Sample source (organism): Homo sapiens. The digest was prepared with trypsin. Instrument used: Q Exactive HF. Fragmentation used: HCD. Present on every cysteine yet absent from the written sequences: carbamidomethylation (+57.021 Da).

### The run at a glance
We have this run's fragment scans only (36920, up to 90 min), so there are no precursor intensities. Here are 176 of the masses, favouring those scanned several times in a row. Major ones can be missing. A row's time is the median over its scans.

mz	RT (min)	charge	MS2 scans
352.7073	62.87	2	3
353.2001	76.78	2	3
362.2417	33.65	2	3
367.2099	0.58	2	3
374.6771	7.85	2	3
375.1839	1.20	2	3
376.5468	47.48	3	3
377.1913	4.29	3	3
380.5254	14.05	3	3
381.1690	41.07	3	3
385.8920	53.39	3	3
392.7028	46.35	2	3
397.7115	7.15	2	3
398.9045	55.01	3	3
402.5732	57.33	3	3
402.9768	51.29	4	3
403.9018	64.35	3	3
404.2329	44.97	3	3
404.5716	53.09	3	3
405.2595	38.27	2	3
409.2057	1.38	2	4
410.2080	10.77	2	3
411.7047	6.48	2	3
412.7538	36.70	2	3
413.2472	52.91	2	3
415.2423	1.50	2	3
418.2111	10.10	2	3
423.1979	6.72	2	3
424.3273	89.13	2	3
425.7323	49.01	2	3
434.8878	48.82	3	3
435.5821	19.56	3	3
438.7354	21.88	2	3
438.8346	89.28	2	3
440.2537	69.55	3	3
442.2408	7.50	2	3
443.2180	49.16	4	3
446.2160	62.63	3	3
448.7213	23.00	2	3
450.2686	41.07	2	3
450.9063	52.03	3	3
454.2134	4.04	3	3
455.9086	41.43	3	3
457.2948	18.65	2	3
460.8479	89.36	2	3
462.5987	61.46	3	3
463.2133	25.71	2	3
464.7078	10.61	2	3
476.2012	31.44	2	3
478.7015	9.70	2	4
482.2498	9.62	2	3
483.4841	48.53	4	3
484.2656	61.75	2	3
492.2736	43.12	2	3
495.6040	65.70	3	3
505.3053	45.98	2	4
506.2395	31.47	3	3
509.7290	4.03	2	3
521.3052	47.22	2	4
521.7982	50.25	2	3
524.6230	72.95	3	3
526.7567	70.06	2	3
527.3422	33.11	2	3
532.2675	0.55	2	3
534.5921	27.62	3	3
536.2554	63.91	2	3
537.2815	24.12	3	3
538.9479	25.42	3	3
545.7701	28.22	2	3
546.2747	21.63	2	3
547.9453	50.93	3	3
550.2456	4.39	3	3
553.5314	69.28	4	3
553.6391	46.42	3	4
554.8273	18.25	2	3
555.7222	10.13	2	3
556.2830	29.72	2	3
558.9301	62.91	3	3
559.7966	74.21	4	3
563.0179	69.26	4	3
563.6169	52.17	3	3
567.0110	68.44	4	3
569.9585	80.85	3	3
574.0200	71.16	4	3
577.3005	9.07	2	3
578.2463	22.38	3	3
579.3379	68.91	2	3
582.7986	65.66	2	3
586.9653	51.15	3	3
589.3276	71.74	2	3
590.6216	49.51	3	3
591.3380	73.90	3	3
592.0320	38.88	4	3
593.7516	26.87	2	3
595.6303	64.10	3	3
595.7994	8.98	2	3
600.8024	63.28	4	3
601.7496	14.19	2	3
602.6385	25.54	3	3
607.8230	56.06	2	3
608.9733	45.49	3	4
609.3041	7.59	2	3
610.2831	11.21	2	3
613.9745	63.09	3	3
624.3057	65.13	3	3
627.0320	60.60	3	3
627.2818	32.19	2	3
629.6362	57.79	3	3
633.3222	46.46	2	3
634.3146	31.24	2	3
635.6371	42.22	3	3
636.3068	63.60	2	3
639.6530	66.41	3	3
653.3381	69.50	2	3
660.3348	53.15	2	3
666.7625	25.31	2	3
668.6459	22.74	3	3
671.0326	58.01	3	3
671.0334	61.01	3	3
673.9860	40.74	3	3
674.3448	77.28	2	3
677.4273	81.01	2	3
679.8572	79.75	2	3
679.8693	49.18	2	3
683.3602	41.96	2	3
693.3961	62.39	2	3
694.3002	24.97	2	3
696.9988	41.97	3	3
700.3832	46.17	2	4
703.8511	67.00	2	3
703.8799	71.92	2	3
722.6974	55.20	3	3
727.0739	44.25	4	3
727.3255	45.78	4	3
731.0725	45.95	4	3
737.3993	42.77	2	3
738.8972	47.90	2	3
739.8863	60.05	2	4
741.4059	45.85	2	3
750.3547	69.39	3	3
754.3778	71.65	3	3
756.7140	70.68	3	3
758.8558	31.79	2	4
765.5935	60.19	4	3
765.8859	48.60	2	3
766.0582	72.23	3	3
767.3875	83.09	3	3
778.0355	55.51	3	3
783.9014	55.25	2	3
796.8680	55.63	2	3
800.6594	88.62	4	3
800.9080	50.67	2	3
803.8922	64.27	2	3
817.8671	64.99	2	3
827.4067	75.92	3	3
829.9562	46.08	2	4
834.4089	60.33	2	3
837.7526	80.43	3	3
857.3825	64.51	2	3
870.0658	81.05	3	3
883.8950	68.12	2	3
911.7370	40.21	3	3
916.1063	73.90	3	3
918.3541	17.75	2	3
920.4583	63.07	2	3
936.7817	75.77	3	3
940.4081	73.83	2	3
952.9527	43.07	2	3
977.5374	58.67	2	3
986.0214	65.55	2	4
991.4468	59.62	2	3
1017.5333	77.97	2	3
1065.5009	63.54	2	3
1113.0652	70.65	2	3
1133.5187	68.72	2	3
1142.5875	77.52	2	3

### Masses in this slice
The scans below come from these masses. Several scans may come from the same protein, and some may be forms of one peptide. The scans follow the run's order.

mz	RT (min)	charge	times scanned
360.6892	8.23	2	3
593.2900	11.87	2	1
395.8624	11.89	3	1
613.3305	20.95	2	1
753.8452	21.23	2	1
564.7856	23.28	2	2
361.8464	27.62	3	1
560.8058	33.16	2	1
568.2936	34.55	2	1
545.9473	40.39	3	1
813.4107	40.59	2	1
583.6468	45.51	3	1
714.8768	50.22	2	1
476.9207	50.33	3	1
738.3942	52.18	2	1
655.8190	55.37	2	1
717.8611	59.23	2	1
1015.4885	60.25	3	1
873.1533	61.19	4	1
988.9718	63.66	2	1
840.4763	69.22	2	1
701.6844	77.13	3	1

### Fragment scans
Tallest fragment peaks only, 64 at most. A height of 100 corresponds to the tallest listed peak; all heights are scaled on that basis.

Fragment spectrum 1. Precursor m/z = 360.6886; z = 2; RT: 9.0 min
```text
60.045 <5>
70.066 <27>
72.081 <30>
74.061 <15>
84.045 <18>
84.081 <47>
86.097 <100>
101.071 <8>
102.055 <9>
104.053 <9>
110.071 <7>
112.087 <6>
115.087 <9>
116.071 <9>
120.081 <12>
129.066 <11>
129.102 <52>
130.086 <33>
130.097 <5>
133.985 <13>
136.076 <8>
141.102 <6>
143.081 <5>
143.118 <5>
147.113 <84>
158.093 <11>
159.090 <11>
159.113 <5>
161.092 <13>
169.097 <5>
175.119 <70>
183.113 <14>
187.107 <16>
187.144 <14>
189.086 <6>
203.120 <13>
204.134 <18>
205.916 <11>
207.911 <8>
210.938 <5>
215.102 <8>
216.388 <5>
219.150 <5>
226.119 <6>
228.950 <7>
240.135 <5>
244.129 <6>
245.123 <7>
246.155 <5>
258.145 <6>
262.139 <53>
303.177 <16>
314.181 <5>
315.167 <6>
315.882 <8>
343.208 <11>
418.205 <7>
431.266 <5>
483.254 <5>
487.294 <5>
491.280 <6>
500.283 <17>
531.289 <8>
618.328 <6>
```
Peak annotations: S immonium = 60.045, a1 = 74.061, L/I immonium = 86.097, R-NH3 immonium = 112.087, y1-NH3 = 158.093, a2 = 161.092, y1 = 175.119, b2 = 189.086, y2 = 246.155, y3 = 303.177, y4 = 418.205, y5 = 531.289
Plausible peptides:
#1 TSLDGAR as its M+1 isotope (confidence 99%)
From: Protein kintoun (DNAAF2, Q9NVR5)

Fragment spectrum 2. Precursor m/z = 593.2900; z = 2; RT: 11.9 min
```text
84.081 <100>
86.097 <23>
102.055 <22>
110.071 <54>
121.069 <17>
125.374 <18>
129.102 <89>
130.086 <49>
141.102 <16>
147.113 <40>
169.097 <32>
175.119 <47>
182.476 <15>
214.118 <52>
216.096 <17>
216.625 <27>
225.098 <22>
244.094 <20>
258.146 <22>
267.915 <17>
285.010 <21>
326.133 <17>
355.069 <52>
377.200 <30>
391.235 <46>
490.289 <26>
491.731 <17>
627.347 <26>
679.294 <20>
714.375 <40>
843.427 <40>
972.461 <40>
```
Peak annotations: K-NH3 immonium = 84.081, L/I immonium = 86.097, E immonium = 102.055, H immonium = 110.071, y1-H2O = 129.102, y1-NH3 = 130.086, y1 = 147.113, b2 = 214.118, int. NE-CO = 216.096, int. SH = 225.098, int. NE = 244.094, y2-H2O = 258.146, b3-NH3 = 326.133, y3 = 377.200, y4 = 490.289, y5 = 627.347, y6 = 714.375, y7 = 843.427, y8 = 972.461
Plausible peptides:
#1 VNEESHLTEK (confidence 99%)
From: Protein kintoun (DNAAF2, Q9NVR5)

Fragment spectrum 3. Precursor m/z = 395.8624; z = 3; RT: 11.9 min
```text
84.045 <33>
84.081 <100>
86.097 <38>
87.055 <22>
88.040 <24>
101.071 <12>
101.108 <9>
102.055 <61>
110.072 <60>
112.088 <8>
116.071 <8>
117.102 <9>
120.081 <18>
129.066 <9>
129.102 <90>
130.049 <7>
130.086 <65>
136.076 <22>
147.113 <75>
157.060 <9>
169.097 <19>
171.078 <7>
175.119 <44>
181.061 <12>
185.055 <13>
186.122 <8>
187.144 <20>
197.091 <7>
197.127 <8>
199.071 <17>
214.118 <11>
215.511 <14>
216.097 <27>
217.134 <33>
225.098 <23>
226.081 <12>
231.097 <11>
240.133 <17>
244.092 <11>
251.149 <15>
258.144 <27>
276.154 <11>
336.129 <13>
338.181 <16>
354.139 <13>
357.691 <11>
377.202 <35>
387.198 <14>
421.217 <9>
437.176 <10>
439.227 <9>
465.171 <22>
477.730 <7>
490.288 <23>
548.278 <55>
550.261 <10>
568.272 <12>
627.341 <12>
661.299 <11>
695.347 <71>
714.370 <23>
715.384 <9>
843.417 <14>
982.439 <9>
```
Same neutral mass as scan 2, at another charge and at about the same time. The peaks in common include that scan's b2, y1, y3, y4, y5, y6 and y7.
Peak annotations: E-H2O immonium = 84.045, K-NH3 immonium = 84.081, L/I immonium = 86.097, N immonium = 87.055, K immonium = 101.108, E immonium = 102.055, H immonium = 110.072, y1-H2O = 129.102, y1-NH3 = 130.086, y1 = 147.113, a2 = 186.122, b2-NH3 = 197.091, b2 = 214.118, y2-H2O = 258.144, y2 = 276.154, int. ESH-H2O = 336.129, int. SHL = 338.181, int. ESH = 354.139, y6++ = 357.691, y3 = 377.202, int. SHLT = 439.227, y8-H2O++ = 477.730, y4 = 490.288, y5 = 627.341, y6 = 714.370, y7 = 843.417
Plausible peptides:
#1 VNEESHLTEK (confidence 99%)
From: Protein kintoun (DNAAF2, Q9NVR5)

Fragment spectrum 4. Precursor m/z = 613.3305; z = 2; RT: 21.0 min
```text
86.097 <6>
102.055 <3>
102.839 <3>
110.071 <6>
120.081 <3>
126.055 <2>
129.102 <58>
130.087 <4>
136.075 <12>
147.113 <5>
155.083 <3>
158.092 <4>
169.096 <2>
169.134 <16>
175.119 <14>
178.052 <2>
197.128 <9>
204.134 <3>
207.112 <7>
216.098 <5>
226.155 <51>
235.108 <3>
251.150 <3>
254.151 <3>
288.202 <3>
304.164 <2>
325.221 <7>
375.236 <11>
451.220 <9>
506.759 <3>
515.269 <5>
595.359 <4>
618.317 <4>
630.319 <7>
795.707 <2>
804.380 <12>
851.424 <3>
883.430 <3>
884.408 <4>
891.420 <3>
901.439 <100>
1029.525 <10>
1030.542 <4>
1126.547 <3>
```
Peak annotations: L/I immonium = 86.097, E immonium = 102.055, int. PG = 155.083, y1-NH3 = 158.092, a2 = 169.134, y1 = 175.119, b2 = 197.128, int. PK = 226.155, b3 = 325.221, y3 = 375.236, y8++ = 451.220, y9-NH3++ = 506.759, y9++ = 515.269, y5 = 618.317, y7 = 804.380, b8 = 851.424, y8-H2O = 883.430, y8-NH3 = 884.408, y8 = 901.439, y9 = 1029.525
Plausible peptides:
#1 VPKPGEQDLSR (confidence 98%)
From: Protein kintoun (DNAAF2, Q9NVR5)

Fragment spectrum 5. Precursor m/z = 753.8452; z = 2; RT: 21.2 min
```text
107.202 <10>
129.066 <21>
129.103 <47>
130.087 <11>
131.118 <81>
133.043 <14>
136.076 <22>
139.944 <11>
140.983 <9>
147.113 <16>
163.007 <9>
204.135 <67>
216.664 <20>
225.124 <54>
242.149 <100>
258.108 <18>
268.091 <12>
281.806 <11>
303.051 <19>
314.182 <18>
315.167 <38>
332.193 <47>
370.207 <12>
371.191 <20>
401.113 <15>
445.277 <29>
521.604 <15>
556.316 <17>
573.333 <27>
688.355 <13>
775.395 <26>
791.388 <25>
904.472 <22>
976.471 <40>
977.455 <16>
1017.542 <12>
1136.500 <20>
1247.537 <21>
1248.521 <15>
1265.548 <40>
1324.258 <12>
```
Peak annotations: y1-H2O = 129.103, y1-NH3 = 130.087, C(cam) immonium = 133.043, y1 = 147.113, y2 = 204.135, b2-NH3 = 225.124, b2 = 242.149, int. QE = 258.108, y3-H2O = 314.182, y3-NH3 = 315.167, y3 = 332.193, int. QLQ = 370.207, b3 = 371.191, y4 = 445.277, y5-NH3 = 556.316, y5 = 573.333, y6 = 688.355, y7 = 775.395, y9 = 976.471, y10 = 1136.500, y11-H2O = 1247.537, y11-NH3 = 1248.521, y11 = 1265.548
Plausible peptides:
#1 LQECSNSDQLQGK (confidence 99%)
From: Protein kintoun (DNAAF2, Q9NVR5)

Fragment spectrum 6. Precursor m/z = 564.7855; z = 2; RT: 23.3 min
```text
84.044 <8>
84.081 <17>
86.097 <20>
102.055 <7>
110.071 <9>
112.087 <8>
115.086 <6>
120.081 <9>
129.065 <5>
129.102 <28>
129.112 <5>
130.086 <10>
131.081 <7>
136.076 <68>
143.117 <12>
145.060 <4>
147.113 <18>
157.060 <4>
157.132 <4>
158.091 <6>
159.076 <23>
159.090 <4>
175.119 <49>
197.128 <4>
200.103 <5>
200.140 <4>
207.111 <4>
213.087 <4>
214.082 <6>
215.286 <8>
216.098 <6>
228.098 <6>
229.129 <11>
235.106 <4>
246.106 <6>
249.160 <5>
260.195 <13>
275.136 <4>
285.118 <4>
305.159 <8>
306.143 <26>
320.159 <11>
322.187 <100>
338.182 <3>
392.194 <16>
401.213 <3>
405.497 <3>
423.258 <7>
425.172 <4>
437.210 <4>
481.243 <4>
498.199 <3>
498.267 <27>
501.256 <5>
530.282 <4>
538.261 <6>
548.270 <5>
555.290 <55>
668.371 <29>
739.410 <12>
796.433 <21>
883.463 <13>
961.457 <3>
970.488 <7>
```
Peak annotations: E-H2O immonium = 84.044, L/I immonium = 86.097, E immonium = 102.055, R-NH3 immonium = 112.087, R immonium = 129.112, a2 = 131.081, y1-NH3 = 158.091, b2 = 159.076, y1 = 175.119, int. SGA = 216.098, b3-H2O = 228.098, b3 = 246.106, y3 = 401.213, y4-NH3 = 481.243, y4 = 498.267, y5-NH3 = 538.261, y5 = 555.290, y6 = 668.371, y7 = 739.410, y8 = 796.433, y9 = 883.463, y10 = 970.488
Plausible peptides:
#1 TGSSGALGPPER (confidence 99%)
From: Protein phosphatase 1 regulatory subunit 12C (PPP1R12C, Q9BZL4)

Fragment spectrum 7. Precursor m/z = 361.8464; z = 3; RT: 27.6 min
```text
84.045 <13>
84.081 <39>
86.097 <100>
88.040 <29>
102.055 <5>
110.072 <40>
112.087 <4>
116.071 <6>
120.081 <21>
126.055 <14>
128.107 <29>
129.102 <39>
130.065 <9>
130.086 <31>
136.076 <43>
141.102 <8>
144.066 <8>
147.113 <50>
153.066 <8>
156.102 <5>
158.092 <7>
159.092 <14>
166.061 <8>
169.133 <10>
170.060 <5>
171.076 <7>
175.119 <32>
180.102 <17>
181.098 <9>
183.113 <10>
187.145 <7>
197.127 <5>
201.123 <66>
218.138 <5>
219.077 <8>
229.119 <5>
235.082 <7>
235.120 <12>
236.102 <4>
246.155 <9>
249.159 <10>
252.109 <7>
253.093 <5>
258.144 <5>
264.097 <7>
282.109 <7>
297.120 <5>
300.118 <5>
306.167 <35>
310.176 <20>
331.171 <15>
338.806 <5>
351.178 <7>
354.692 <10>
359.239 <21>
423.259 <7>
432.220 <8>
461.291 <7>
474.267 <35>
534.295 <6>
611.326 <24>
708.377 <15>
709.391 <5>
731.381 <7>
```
Peak annotations: L/I immonium = 86.097, a1 = 88.040, H immonium = 110.072, R-NH3 immonium = 112.087, y1-NH3 = 158.092, y1 = 175.119, a2 = 201.123, b2 = 229.119, int. PH = 235.120, y2 = 246.155, int. HD = 253.093, y5++ = 306.167, y6++ = 354.692, y3 = 359.239, y4 = 474.267, y5 = 611.326, y6 = 708.377
Plausible peptides:
#1 DLM[Oxidation]PHDLAR (confidence 99%)
From: Trifunctional enzyme subunit beta, mitochondrial (HADHB, P55084)

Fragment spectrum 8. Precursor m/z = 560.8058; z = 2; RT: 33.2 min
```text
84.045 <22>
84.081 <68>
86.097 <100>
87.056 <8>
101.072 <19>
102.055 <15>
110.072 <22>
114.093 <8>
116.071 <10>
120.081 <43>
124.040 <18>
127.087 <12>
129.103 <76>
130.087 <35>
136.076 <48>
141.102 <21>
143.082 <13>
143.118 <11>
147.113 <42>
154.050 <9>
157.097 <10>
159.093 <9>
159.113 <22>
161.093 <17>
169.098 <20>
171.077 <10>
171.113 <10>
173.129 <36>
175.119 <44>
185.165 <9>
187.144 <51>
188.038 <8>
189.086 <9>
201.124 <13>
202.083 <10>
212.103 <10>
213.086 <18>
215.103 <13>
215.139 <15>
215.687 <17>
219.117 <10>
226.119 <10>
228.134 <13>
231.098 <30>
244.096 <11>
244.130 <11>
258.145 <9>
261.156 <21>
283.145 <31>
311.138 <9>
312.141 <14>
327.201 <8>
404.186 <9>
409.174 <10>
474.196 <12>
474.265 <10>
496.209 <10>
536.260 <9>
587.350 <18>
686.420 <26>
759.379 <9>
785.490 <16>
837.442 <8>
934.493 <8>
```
Peak annotations: K-NH3 immonium = 84.081, L/I immonium = 86.097, N immonium = 87.056, y1-H2O = 129.103, y1-NH3 = 130.087, y1 = 147.113, a2 = 161.093, b2-H2O = 171.077, b2 = 189.086, y2-NH3 = 244.130, y2 = 261.156, int. VLN = 327.201, y4 = 474.265, y5 = 587.350, y6 = 686.420, y7 = 785.490
Plausible peptides:
#1 TSM[Oxidation]VVLNVNK (confidence 99%)
From: Supervillin (SVIL, O95425)

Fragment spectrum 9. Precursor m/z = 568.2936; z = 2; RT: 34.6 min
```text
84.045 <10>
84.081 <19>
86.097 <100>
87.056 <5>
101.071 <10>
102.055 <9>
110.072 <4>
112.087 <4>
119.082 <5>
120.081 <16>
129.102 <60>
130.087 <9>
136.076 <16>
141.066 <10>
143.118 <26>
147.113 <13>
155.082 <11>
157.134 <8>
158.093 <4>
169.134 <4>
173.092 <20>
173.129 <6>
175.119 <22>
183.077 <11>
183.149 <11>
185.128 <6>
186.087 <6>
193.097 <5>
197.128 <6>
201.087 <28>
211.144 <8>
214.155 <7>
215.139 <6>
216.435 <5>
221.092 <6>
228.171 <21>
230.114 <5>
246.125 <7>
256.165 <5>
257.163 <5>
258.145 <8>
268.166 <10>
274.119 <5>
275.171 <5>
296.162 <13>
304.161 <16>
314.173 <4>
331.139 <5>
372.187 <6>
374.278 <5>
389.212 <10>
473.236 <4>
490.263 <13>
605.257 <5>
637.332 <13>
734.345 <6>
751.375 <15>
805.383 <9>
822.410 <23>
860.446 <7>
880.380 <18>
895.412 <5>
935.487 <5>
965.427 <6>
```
Peak annotations: E-H2O immonium = 84.045, K-NH3 immonium = 84.081, L/I immonium = 86.097, N immonium = 87.056, Q immonium = 101.071, a1 = 102.055, F immonium = 120.081, y1-H2O = 129.102, y1-NH3 = 130.087, y1 = 147.113, int. AI-CO = 157.134, int. AN-CO = 158.093, a2 = 173.092, b2-H2O = 183.077, int. AI = 185.128, int. AN = 186.087, b2 = 201.087, int. AIA = 256.165, y2-H2O = 257.163, y2-NH3 = 258.145, y2 = 275.171, b3-H2O = 296.162, b3 = 314.173, y3-NH3 = 372.187, y3 = 389.212, y4-NH3 = 473.236, y4 = 490.263, y5 = 637.332, y6-NH3 = 734.345, y6 = 751.375, y7-NH3 = 805.383, y7 = 822.410, y8 = 935.487
Plausible peptides:
#1 EAIANFTNQK (confidence 99%)
From: BMP-2-inducible protein kinase (BMP2K, Q9NSY1)

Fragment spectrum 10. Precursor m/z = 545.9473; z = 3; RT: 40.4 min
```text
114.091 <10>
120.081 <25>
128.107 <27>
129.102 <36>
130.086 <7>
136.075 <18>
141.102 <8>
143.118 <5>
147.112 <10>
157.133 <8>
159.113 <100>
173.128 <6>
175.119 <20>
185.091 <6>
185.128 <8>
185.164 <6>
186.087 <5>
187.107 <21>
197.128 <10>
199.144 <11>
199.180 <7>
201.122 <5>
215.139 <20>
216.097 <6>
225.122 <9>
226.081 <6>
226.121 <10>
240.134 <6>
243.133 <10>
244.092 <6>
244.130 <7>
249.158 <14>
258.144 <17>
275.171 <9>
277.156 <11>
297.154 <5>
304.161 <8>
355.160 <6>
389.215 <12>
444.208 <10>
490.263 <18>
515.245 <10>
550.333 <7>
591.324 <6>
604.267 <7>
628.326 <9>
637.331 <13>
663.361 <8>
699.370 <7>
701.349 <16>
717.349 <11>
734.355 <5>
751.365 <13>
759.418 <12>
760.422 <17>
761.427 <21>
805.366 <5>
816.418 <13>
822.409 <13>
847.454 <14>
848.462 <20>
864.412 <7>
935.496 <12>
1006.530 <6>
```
Against scan 9, the neutral mass is about 500.25 Da heavier. Shared peaks include that scan's y1, y2, y3, y4, y5, y6, y7 and y8. Moved by the same mass: that scan's b2 to 701.349 (b7 here).
Peak annotations: F immonium = 120.081, y1-H2O = 129.102, y1-NH3 = 130.086, y1 = 147.112, a2 = 159.113, b2 = 187.107, b3-H2O = 240.134, b3 = 258.144, y2 = 275.171, b4-H2O = 355.160, y3 = 389.215, int. ADKE = 444.208, y4 = 490.263, y5 = 637.331, b7 = 701.349, y6 = 751.365, y7 = 822.409, y8 = 935.496, y9 = 1006.530
Plausible peptides:
#1 SVADKEAIANFTNQK (confidence 99%)
From: BMP-2-inducible protein kinase (BMP2K, Q9NSY1)

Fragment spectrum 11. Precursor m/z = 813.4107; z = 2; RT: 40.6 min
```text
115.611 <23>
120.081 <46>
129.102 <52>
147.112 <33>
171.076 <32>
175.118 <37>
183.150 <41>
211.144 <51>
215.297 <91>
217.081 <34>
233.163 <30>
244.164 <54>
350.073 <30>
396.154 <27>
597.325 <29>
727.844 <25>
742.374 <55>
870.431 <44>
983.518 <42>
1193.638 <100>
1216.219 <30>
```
Peak annotations: y1-H2O = 129.102, y1 = 147.112, int. PL-CO = 183.150, int. PL = 211.144, b2 = 217.081, y2 = 244.164, y11++ = 597.325, y7 = 742.374, y8 = 870.431, y9 = 983.518, y11 = 1193.638
Plausible peptides:
#1 ESSQPLLQGENPTPK as its M+1 isotope (confidence 95%)
From: Dynein axonemal heavy chain 9 (DNAH9, Q9NYC9)

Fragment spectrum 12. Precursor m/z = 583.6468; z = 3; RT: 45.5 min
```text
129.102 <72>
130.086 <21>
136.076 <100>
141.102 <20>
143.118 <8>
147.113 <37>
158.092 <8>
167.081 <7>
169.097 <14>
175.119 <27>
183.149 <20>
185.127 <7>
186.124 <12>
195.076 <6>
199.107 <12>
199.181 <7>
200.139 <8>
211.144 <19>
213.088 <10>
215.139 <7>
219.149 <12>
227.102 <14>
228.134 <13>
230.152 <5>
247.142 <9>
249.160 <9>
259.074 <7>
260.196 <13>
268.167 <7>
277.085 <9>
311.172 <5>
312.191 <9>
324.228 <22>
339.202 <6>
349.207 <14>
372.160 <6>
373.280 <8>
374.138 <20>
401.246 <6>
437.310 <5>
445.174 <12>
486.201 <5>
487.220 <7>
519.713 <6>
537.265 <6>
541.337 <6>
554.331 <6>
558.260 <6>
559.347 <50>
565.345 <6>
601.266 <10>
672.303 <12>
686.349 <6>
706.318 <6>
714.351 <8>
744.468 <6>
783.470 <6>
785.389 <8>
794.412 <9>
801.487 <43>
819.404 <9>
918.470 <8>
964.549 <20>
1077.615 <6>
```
Peak annotations: y1-H2O = 129.102, y1-NH3 = 130.086, Y immonium = 136.076, a2 = 141.102, y1 = 147.113, b2 = 169.097, int. PI-CO = 183.149, int. GK = 186.124, int. PE-CO = 199.107, int. IN-CO = 200.139, int. PI = 211.144, int. IT = 215.139, int. PE = 227.102, int. IN = 228.134, y2-H2O = 230.152, int. EM[Oxidation]-H2O = 259.074, int. EM[Oxidation] = 277.085, int. PIT = 312.191, y3 = 349.207, int. PEM[Oxidation] = 374.138, y8++ = 401.246, b4 = 445.174, int. PEM[Oxidation]I = 487.220, y5-H2O = 541.337, b5 = 558.260, y5 = 559.347, int. PEM[Oxidation]IN = 601.266, b6 = 672.303, int. PEM[Oxidation]INL = 714.351, y7 = 744.468, y8-H2O = 783.470, b7 = 785.389, y8 = 801.487, y9 = 964.549
Plausible peptides:
#1 APEM[Oxidation]INLYGGKPITTK (confidence 99%)
From: BMP-2-inducible protein kinase (BMP2K, Q9NSY1)

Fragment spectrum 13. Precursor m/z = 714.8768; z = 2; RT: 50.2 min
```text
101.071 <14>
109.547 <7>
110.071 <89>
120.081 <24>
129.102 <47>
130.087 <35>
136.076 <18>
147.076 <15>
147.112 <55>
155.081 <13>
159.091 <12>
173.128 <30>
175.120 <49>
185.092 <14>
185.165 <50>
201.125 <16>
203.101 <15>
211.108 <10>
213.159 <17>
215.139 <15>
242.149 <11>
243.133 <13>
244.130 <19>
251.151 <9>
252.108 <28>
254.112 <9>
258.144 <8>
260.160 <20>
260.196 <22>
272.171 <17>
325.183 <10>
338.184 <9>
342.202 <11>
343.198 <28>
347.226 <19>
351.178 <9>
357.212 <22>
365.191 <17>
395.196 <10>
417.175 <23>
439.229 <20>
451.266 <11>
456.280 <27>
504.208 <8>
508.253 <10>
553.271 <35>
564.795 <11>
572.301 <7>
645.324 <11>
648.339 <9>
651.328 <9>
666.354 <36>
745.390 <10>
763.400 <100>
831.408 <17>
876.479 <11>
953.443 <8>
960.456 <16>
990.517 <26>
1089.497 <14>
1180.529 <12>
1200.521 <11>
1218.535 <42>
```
Peak annotations: H immonium = 110.071, F immonium = 120.081, y1-H2O = 129.102, y1-NH3 = 130.087, y1 = 147.112, b2-H2O = 185.092, b2 = 203.101, y2 = 260.196, int. NIP = 325.183, y3 = 347.226, int. VHN = 351.178, int. HNI = 365.191, int. PGFD = 417.175, b4 = 439.229, int. PGFDS = 504.208, b5 = 553.271, b6-H2O = 648.339, b6 = 666.354, b7-H2O = 745.390, b7 = 763.400, y8 = 876.479, y9 = 990.517
Plausible peptides:
#1 TTVHNIPGFDSIK (confidence 99%)
From: Protein kintoun (DNAAF2, Q9NVR5)
Likely interfering peptide: VIEEEWQQVDR/2 at m/z 715.85, with y1 = 175.120, b2 = 213.159, b3 = 342.202, y5 = 645.324, y6 = 831.408, y8 = 1089.497, y9 = 1218.535

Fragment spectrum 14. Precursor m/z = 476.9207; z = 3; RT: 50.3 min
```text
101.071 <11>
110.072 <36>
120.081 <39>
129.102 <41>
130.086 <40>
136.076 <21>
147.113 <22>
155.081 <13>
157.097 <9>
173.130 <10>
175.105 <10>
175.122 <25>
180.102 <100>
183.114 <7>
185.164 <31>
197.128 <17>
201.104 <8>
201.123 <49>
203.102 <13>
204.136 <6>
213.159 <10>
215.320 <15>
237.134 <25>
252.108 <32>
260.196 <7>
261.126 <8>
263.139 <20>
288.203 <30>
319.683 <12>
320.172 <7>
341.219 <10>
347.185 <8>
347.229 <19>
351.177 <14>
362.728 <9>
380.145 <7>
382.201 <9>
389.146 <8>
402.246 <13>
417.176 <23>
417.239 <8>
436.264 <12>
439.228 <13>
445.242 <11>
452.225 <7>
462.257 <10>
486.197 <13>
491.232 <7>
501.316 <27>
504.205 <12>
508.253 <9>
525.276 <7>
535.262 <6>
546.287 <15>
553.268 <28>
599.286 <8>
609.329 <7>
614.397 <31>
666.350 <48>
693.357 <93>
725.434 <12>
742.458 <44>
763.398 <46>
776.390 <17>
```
Same neutral mass as scan 13, in a different charge state and at about the same time. Recurring here: scan 13's b2, b4, b5, b6, b7, y1, y2 and y3.
Peak annotations: H immonium = 110.072, F immonium = 120.081, y1-H2O = 129.102, y1-NH3 = 130.086, y1 = 147.113, a2 = 175.105, b2 = 203.102, y2 = 260.196, y3 = 347.229, int. VHN = 351.177, b7++ = 382.201, int. PGFD = 417.176, b4 = 439.228, int. TVHN = 452.225, y4 = 462.257, int. PGFDS = 504.205, a5 = 525.276, b5-H2O = 535.262, b5 = 553.268, y5 = 609.329, b6 = 666.350, b7 = 763.398
Plausible peptides:
#1 TTVHNIPGFDSIK (confidence 99%)
From: Protein kintoun (DNAAF2, Q9NVR5)
Likely interfering peptide: VIQIVINR/2 at m/z 477.81, with b2 = 213.159, b3 = 341.219, y3 = 402.246, y4 = 501.316, y5 = 614.397, y6 = 742.458

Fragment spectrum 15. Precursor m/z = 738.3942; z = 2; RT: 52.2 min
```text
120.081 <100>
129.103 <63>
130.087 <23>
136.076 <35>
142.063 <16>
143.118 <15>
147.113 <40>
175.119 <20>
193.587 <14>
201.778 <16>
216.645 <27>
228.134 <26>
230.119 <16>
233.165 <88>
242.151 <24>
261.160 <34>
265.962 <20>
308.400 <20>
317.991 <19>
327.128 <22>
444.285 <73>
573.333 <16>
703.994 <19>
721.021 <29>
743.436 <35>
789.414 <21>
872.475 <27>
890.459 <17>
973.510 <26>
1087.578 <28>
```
Peak annotations: F immonium = 120.081, y1-H2O = 129.103, y1-NH3 = 130.087, y1 = 147.113, a2 = 233.165, int. LQ = 242.151, b2 = 261.160, y4 = 444.285, y5 = 573.333, y7 = 743.436, y8 = 872.475, y9 = 973.510, y10 = 1087.578
Plausible peptides:
#1 FLQNTEGIEPTVK (confidence 99%)
From: Dynein axonemal heavy chain 9 (DNAH9, Q9NYC9)

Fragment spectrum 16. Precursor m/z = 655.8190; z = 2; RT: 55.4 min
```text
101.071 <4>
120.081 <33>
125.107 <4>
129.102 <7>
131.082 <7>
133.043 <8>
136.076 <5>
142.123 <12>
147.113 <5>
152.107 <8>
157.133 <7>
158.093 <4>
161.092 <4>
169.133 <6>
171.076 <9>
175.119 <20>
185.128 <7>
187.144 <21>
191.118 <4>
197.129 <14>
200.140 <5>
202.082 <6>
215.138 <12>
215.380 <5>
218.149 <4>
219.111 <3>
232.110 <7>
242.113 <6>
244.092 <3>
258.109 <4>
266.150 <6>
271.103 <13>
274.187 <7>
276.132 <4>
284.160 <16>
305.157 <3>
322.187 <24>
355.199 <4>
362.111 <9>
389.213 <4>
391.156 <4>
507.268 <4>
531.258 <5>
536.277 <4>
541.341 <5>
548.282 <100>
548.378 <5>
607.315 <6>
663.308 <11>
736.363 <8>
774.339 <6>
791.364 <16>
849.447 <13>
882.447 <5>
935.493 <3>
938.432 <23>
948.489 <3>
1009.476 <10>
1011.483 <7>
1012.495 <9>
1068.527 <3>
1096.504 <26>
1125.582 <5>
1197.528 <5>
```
Peak annotations: Q immonium = 101.071, F immonium = 120.081, y1-NH3 = 158.093, y1 = 175.119, a2 = 187.144, int. AF-CO = 191.118, b2-H2O = 197.129, b2 = 215.138, int. AF = 219.111, int. QD = 244.092, int. FQ = 276.132, b3-H2O = 284.160, y2-NH3 = 305.157, y2 = 322.187, b4-H2O = 355.199, y4-NH3 = 531.258, y4 = 548.282, y5 = 663.308, y6-NH3 = 774.339, y6 = 791.364, y7 = 938.432, y8 = 1009.476, y9 = 1096.504
Plausible peptides:
#1 LTSAFQDPEFR (confidence 90%)
From: Protein kintoun (DNAAF2, Q9NVR5)
Likely interfering peptide: SNCVLEAFGNAK/2 at m/z 655.31, with y1 = 147.113, b2 = 202.082, y2 = 218.149, b3 = 362.111, y4 = 389.213, y6 = 607.315, y7 = 736.363, y8 = 849.447

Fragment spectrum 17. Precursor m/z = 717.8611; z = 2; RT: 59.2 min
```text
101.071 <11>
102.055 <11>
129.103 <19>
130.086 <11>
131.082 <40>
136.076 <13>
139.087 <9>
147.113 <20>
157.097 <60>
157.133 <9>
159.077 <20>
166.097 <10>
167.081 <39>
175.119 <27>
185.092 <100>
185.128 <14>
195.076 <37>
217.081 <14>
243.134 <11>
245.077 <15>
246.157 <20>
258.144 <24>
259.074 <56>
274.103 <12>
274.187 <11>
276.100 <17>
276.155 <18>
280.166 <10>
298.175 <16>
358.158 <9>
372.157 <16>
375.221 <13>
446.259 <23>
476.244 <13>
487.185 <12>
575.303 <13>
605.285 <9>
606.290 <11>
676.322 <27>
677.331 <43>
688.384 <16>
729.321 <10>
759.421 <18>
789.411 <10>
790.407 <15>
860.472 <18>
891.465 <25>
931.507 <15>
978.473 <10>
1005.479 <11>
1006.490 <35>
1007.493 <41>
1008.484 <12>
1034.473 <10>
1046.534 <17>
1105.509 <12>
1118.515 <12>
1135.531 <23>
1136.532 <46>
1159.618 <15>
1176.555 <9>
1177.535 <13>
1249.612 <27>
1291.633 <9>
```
Peak annotations: a1 = 101.071, E immonium = 102.055, y1-H2O = 129.103, y1-NH3 = 130.086, y1 = 147.113, y2-H2O = 258.144, b2-NH3 = 259.074, b2 = 276.100, y2 = 276.155, b3-NH3 = 372.157, y3 = 375.221, y4 = 446.259, b4-NH3 = 487.185, y5 = 575.303, y6 = 688.384, b7-H2O = 729.321, y7 = 759.421, y8 = 860.472, y9 = 931.507, y10 = 1046.534, y11 = 1159.618
Plausible peptides:
#1 QM[Oxidation]LDATALEAVEK (confidence 99%)
From: Protein kintoun (DNAAF2, Q9NVR5)

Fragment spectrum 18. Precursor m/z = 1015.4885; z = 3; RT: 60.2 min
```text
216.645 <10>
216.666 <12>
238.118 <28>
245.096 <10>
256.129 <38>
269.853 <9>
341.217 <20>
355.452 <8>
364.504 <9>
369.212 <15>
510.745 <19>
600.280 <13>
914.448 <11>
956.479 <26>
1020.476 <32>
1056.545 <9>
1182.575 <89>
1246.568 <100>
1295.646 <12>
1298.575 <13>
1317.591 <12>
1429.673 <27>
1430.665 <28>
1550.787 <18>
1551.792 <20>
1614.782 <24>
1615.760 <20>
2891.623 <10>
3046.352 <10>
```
Peak annotations: int. PSA-H2O = 238.118, int. PSA = 256.129, int. IPSA = 369.212, y10++ = 510.745, b5 = 600.280, b8 = 914.448, y10-CH4SO = 956.479, y10 = 1020.476, y12-CH4SO = 1182.575, y12 = 1246.568, b12-H2O = 1298.575, b13 = 1429.673, b13 isotope = 1430.665, y16-CH4SO = 1550.787, y16-CH4SO isotope = 1551.792, y16 = 1614.782
Plausible peptides:
#1 KDCPVSNINNSSIPSALPEPM[Oxidation]TASEAAAR as its M+1 isotope (confidence 60%)
From: BMP-2-inducible protein kinase (BMP2K, Q9NSY1), if the peptide is right

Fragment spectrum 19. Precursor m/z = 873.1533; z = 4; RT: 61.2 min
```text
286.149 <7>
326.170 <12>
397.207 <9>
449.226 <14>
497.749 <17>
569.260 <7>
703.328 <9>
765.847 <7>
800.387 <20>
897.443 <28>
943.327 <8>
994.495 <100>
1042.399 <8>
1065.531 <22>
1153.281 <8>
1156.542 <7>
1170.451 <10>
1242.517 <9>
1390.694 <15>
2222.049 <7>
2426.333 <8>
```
Peak annotations: y2-H2O = 286.149, int. PEV = 326.170, int. PEVA = 397.207, y9++ = 449.226, y10++ = 497.749, y7 = 703.328, y8 = 800.387, y9 = 897.443, b9 = 943.327, y10 = 994.495, b10 = 1042.399, y11 = 1065.531, b12 = 1170.451, y14 = 1390.694
Plausible peptides:
#1 AEDGGHDTCVAGAAGSGVTTLGDPEVAPPPAAAGEER (confidence 90%)
From: Protein kintoun (DNAAF2, Q9NVR5)

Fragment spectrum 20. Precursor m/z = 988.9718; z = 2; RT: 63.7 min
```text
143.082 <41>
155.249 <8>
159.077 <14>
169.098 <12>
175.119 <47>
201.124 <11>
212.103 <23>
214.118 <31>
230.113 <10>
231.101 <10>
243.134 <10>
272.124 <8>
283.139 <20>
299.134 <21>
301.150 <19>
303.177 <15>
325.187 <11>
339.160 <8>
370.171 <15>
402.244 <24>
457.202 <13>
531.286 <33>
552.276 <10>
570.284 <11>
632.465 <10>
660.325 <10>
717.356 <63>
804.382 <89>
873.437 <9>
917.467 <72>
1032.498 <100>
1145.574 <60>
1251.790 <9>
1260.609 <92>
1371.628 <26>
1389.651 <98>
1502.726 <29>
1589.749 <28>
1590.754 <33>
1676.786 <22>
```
Peak annotations: b2 = 143.082, int. AS = 159.077, y1 = 175.119, int. SL = 201.124, int. AAS-H2O = 212.103, b3 = 214.118, int. AAS = 230.113, int. LE = 243.134, b4-H2O = 283.139, b4 = 301.150, y2 = 303.177, b5-H2O = 370.171, y3 = 402.244, b6-H2O = 457.202, y4 = 531.286, b7-H2O = 570.284, y5 = 660.325, y7 = 804.382, y8 = 917.467, y9 = 1032.498, y10 = 1145.574, b13 = 1260.609, y12-H2O = 1371.628, y12 = 1389.651, y13 = 1502.726, y14 = 1589.749, y14 isotope = 1590.754, y15 = 1676.786
Plausible peptides:
#1 AAASSSLEDLDLSGEEVQR (confidence 99%)
From: Protein kintoun (DNAAF2, Q9NVR5)

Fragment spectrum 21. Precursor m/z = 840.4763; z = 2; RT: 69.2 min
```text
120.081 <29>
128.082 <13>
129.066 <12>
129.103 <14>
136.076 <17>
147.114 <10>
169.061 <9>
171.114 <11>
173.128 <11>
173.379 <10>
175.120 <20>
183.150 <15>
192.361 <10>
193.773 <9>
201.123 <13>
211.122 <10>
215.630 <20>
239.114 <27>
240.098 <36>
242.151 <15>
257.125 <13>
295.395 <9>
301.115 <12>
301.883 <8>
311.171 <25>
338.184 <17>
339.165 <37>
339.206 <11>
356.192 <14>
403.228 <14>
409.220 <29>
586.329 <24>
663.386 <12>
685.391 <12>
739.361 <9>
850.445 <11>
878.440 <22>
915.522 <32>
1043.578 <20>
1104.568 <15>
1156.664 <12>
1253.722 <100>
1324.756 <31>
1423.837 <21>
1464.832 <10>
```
Peak annotations: int. VA = 171.114, int. VT-CO = 173.128, y1 = 175.120, int. VT = 201.123, b2-H2O = 239.114, b2-NH3 = 240.098, int. LQ = 242.151, b2 = 257.125, b3-H2O = 338.184, b3-NH3 = 339.165, b3 = 356.192, b4-H2O = 409.220, y8 = 915.522, y9 = 1043.578, y10 = 1156.664, y11 = 1253.722, y12 = 1324.756, y13 = 1423.837
Plausible peptides:
#1 QQVAPLQANEVTLLR (confidence 99%)
From: Dynein axonemal heavy chain 9 (DNAH9, Q9NYC9)

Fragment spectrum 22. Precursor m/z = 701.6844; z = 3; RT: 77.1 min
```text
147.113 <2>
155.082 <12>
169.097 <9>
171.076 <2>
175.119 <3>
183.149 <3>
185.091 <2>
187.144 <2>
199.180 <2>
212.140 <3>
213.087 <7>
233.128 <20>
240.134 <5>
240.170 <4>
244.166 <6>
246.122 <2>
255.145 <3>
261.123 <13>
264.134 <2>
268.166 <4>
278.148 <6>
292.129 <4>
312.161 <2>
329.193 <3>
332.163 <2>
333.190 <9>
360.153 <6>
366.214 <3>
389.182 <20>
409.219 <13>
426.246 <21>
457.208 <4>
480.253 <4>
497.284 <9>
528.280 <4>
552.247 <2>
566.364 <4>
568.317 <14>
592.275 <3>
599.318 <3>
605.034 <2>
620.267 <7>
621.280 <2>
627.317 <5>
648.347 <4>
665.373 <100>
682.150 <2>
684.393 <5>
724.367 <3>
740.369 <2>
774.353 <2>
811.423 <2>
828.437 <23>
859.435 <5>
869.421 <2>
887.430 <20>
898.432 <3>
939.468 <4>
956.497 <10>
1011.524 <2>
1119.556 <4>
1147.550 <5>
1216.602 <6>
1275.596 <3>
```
Peak annotations: b2 = 155.082, int. PA = 169.097, y1 = 175.119, int. PD-CO = 185.091, int. PD = 213.087, int. PY-CO = 233.128, int. PAA = 240.134, a3 = 240.170, y2-NH3 = 255.145, int. PY = 261.123, int. YQ-CO = 264.134, b3 = 268.166, int. YQ = 292.129, y3 = 329.193, int. YPA = 332.163, y7++ = 333.190, int. PDF = 360.153, int. PYQ = 389.182, y4-NH3 = 409.219, y4 = 426.246, int. PDFP = 457.208, y5 = 497.284, int. YPYQ = 552.247, y6 = 568.317, a6 = 599.318, b6 = 627.317, y7-NH3 = 648.347, y7 = 665.373, b7 = 724.367, y8 = 828.437, a8 = 859.435, b8-H2O = 869.421, b8 = 887.430, y9-NH3 = 939.468, y9 = 956.497, y10 = 1119.556, b10 = 1147.550, y11 = 1216.602, b11 = 1275.596
Plausible peptides:
#1 GPLPDFPYPYQYPAAPGPR (confidence 99%)
From: Protein kintoun (DNAAF2, Q9NVR5)

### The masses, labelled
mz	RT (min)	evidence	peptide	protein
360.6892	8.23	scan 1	TSLDGAR as its M+1 isotope	DNAAF2
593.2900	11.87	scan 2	VNEESHLTEK	DNAAF2
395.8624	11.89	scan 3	VNEESHLTEK	DNAAF2
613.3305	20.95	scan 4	VPKPGEQDLSR	DNAAF2
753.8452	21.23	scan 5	LQECSNSDQLQGK	DNAAF2
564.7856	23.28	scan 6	TGSSGALGPPER	PPP1R12C
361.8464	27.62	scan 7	DLM[Oxidation]PHDLAR	HADHB
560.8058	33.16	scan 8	TSM[Oxidation]VVLNVNK	SVIL
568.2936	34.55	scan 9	EAIANFTNQK	BMP2K
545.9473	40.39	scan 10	SVADKEAIANFTNQK	BMP2K
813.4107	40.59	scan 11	ESSQPLLQGENPTPK as its M+1 isotope	DNAH9
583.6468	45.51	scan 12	APEM[Oxidation]INLYGGKPITTK	BMP2K
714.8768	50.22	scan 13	TTVHNIPGFDSIK	DNAAF2
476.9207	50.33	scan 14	TTVHNIPGFDSIK	DNAAF2
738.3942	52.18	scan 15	FLQNTEGIEPTVK	DNAH9
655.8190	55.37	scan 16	LTSAFQDPEFR	DNAAF2
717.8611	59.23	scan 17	QM[Oxidation]LDATALEAVEK	DNAAF2
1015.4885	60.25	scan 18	KDCPVSNINNSSIPSALPEPM[Oxidation]TASEAAAR as its M+1 isotope (uncertain)	BMP2K, if the peptide is right
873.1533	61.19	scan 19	AEDGGHDTCVAGAAGSGVTTLGDPEVAPPPAAAGEER	DNAAF2
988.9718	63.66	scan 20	AAASSSLEDLDLSGEEVQR	DNAAF2
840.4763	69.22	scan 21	QQVAPLQANEVTLLR	DNAH9
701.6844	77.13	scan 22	GPLPDFPYPYQYPAAPGPR	DNAAF2

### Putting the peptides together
- Scans 1, 2, 3, 4, 5, 13, 14, 16, 17, 19, 20 and 22: 10 peptides of Protein kintoun (DNAAF2, Q9NVR5). These scans cover residues 4-33, 80-86, 162-174, 219-237, 395-442, 670-682, 686-695 and 793-805 of its 837 residues.
- Scans 9, 10 and 12: 3 peptides of BMP-2-inducible protein kinase (BMP2K, Q9NSY1). These scans cover residues 231-246 and 599-613 of its 1161 residues. Scan 18 may belong here too.
- Scans 11, 15 and 21: 3 peptides of Dynein axonemal heavy chain 9 (DNAH9, Q9NYC9). These scans cover residues 235-249, 1210-1224 and 2996-3008 of its 4486 residues.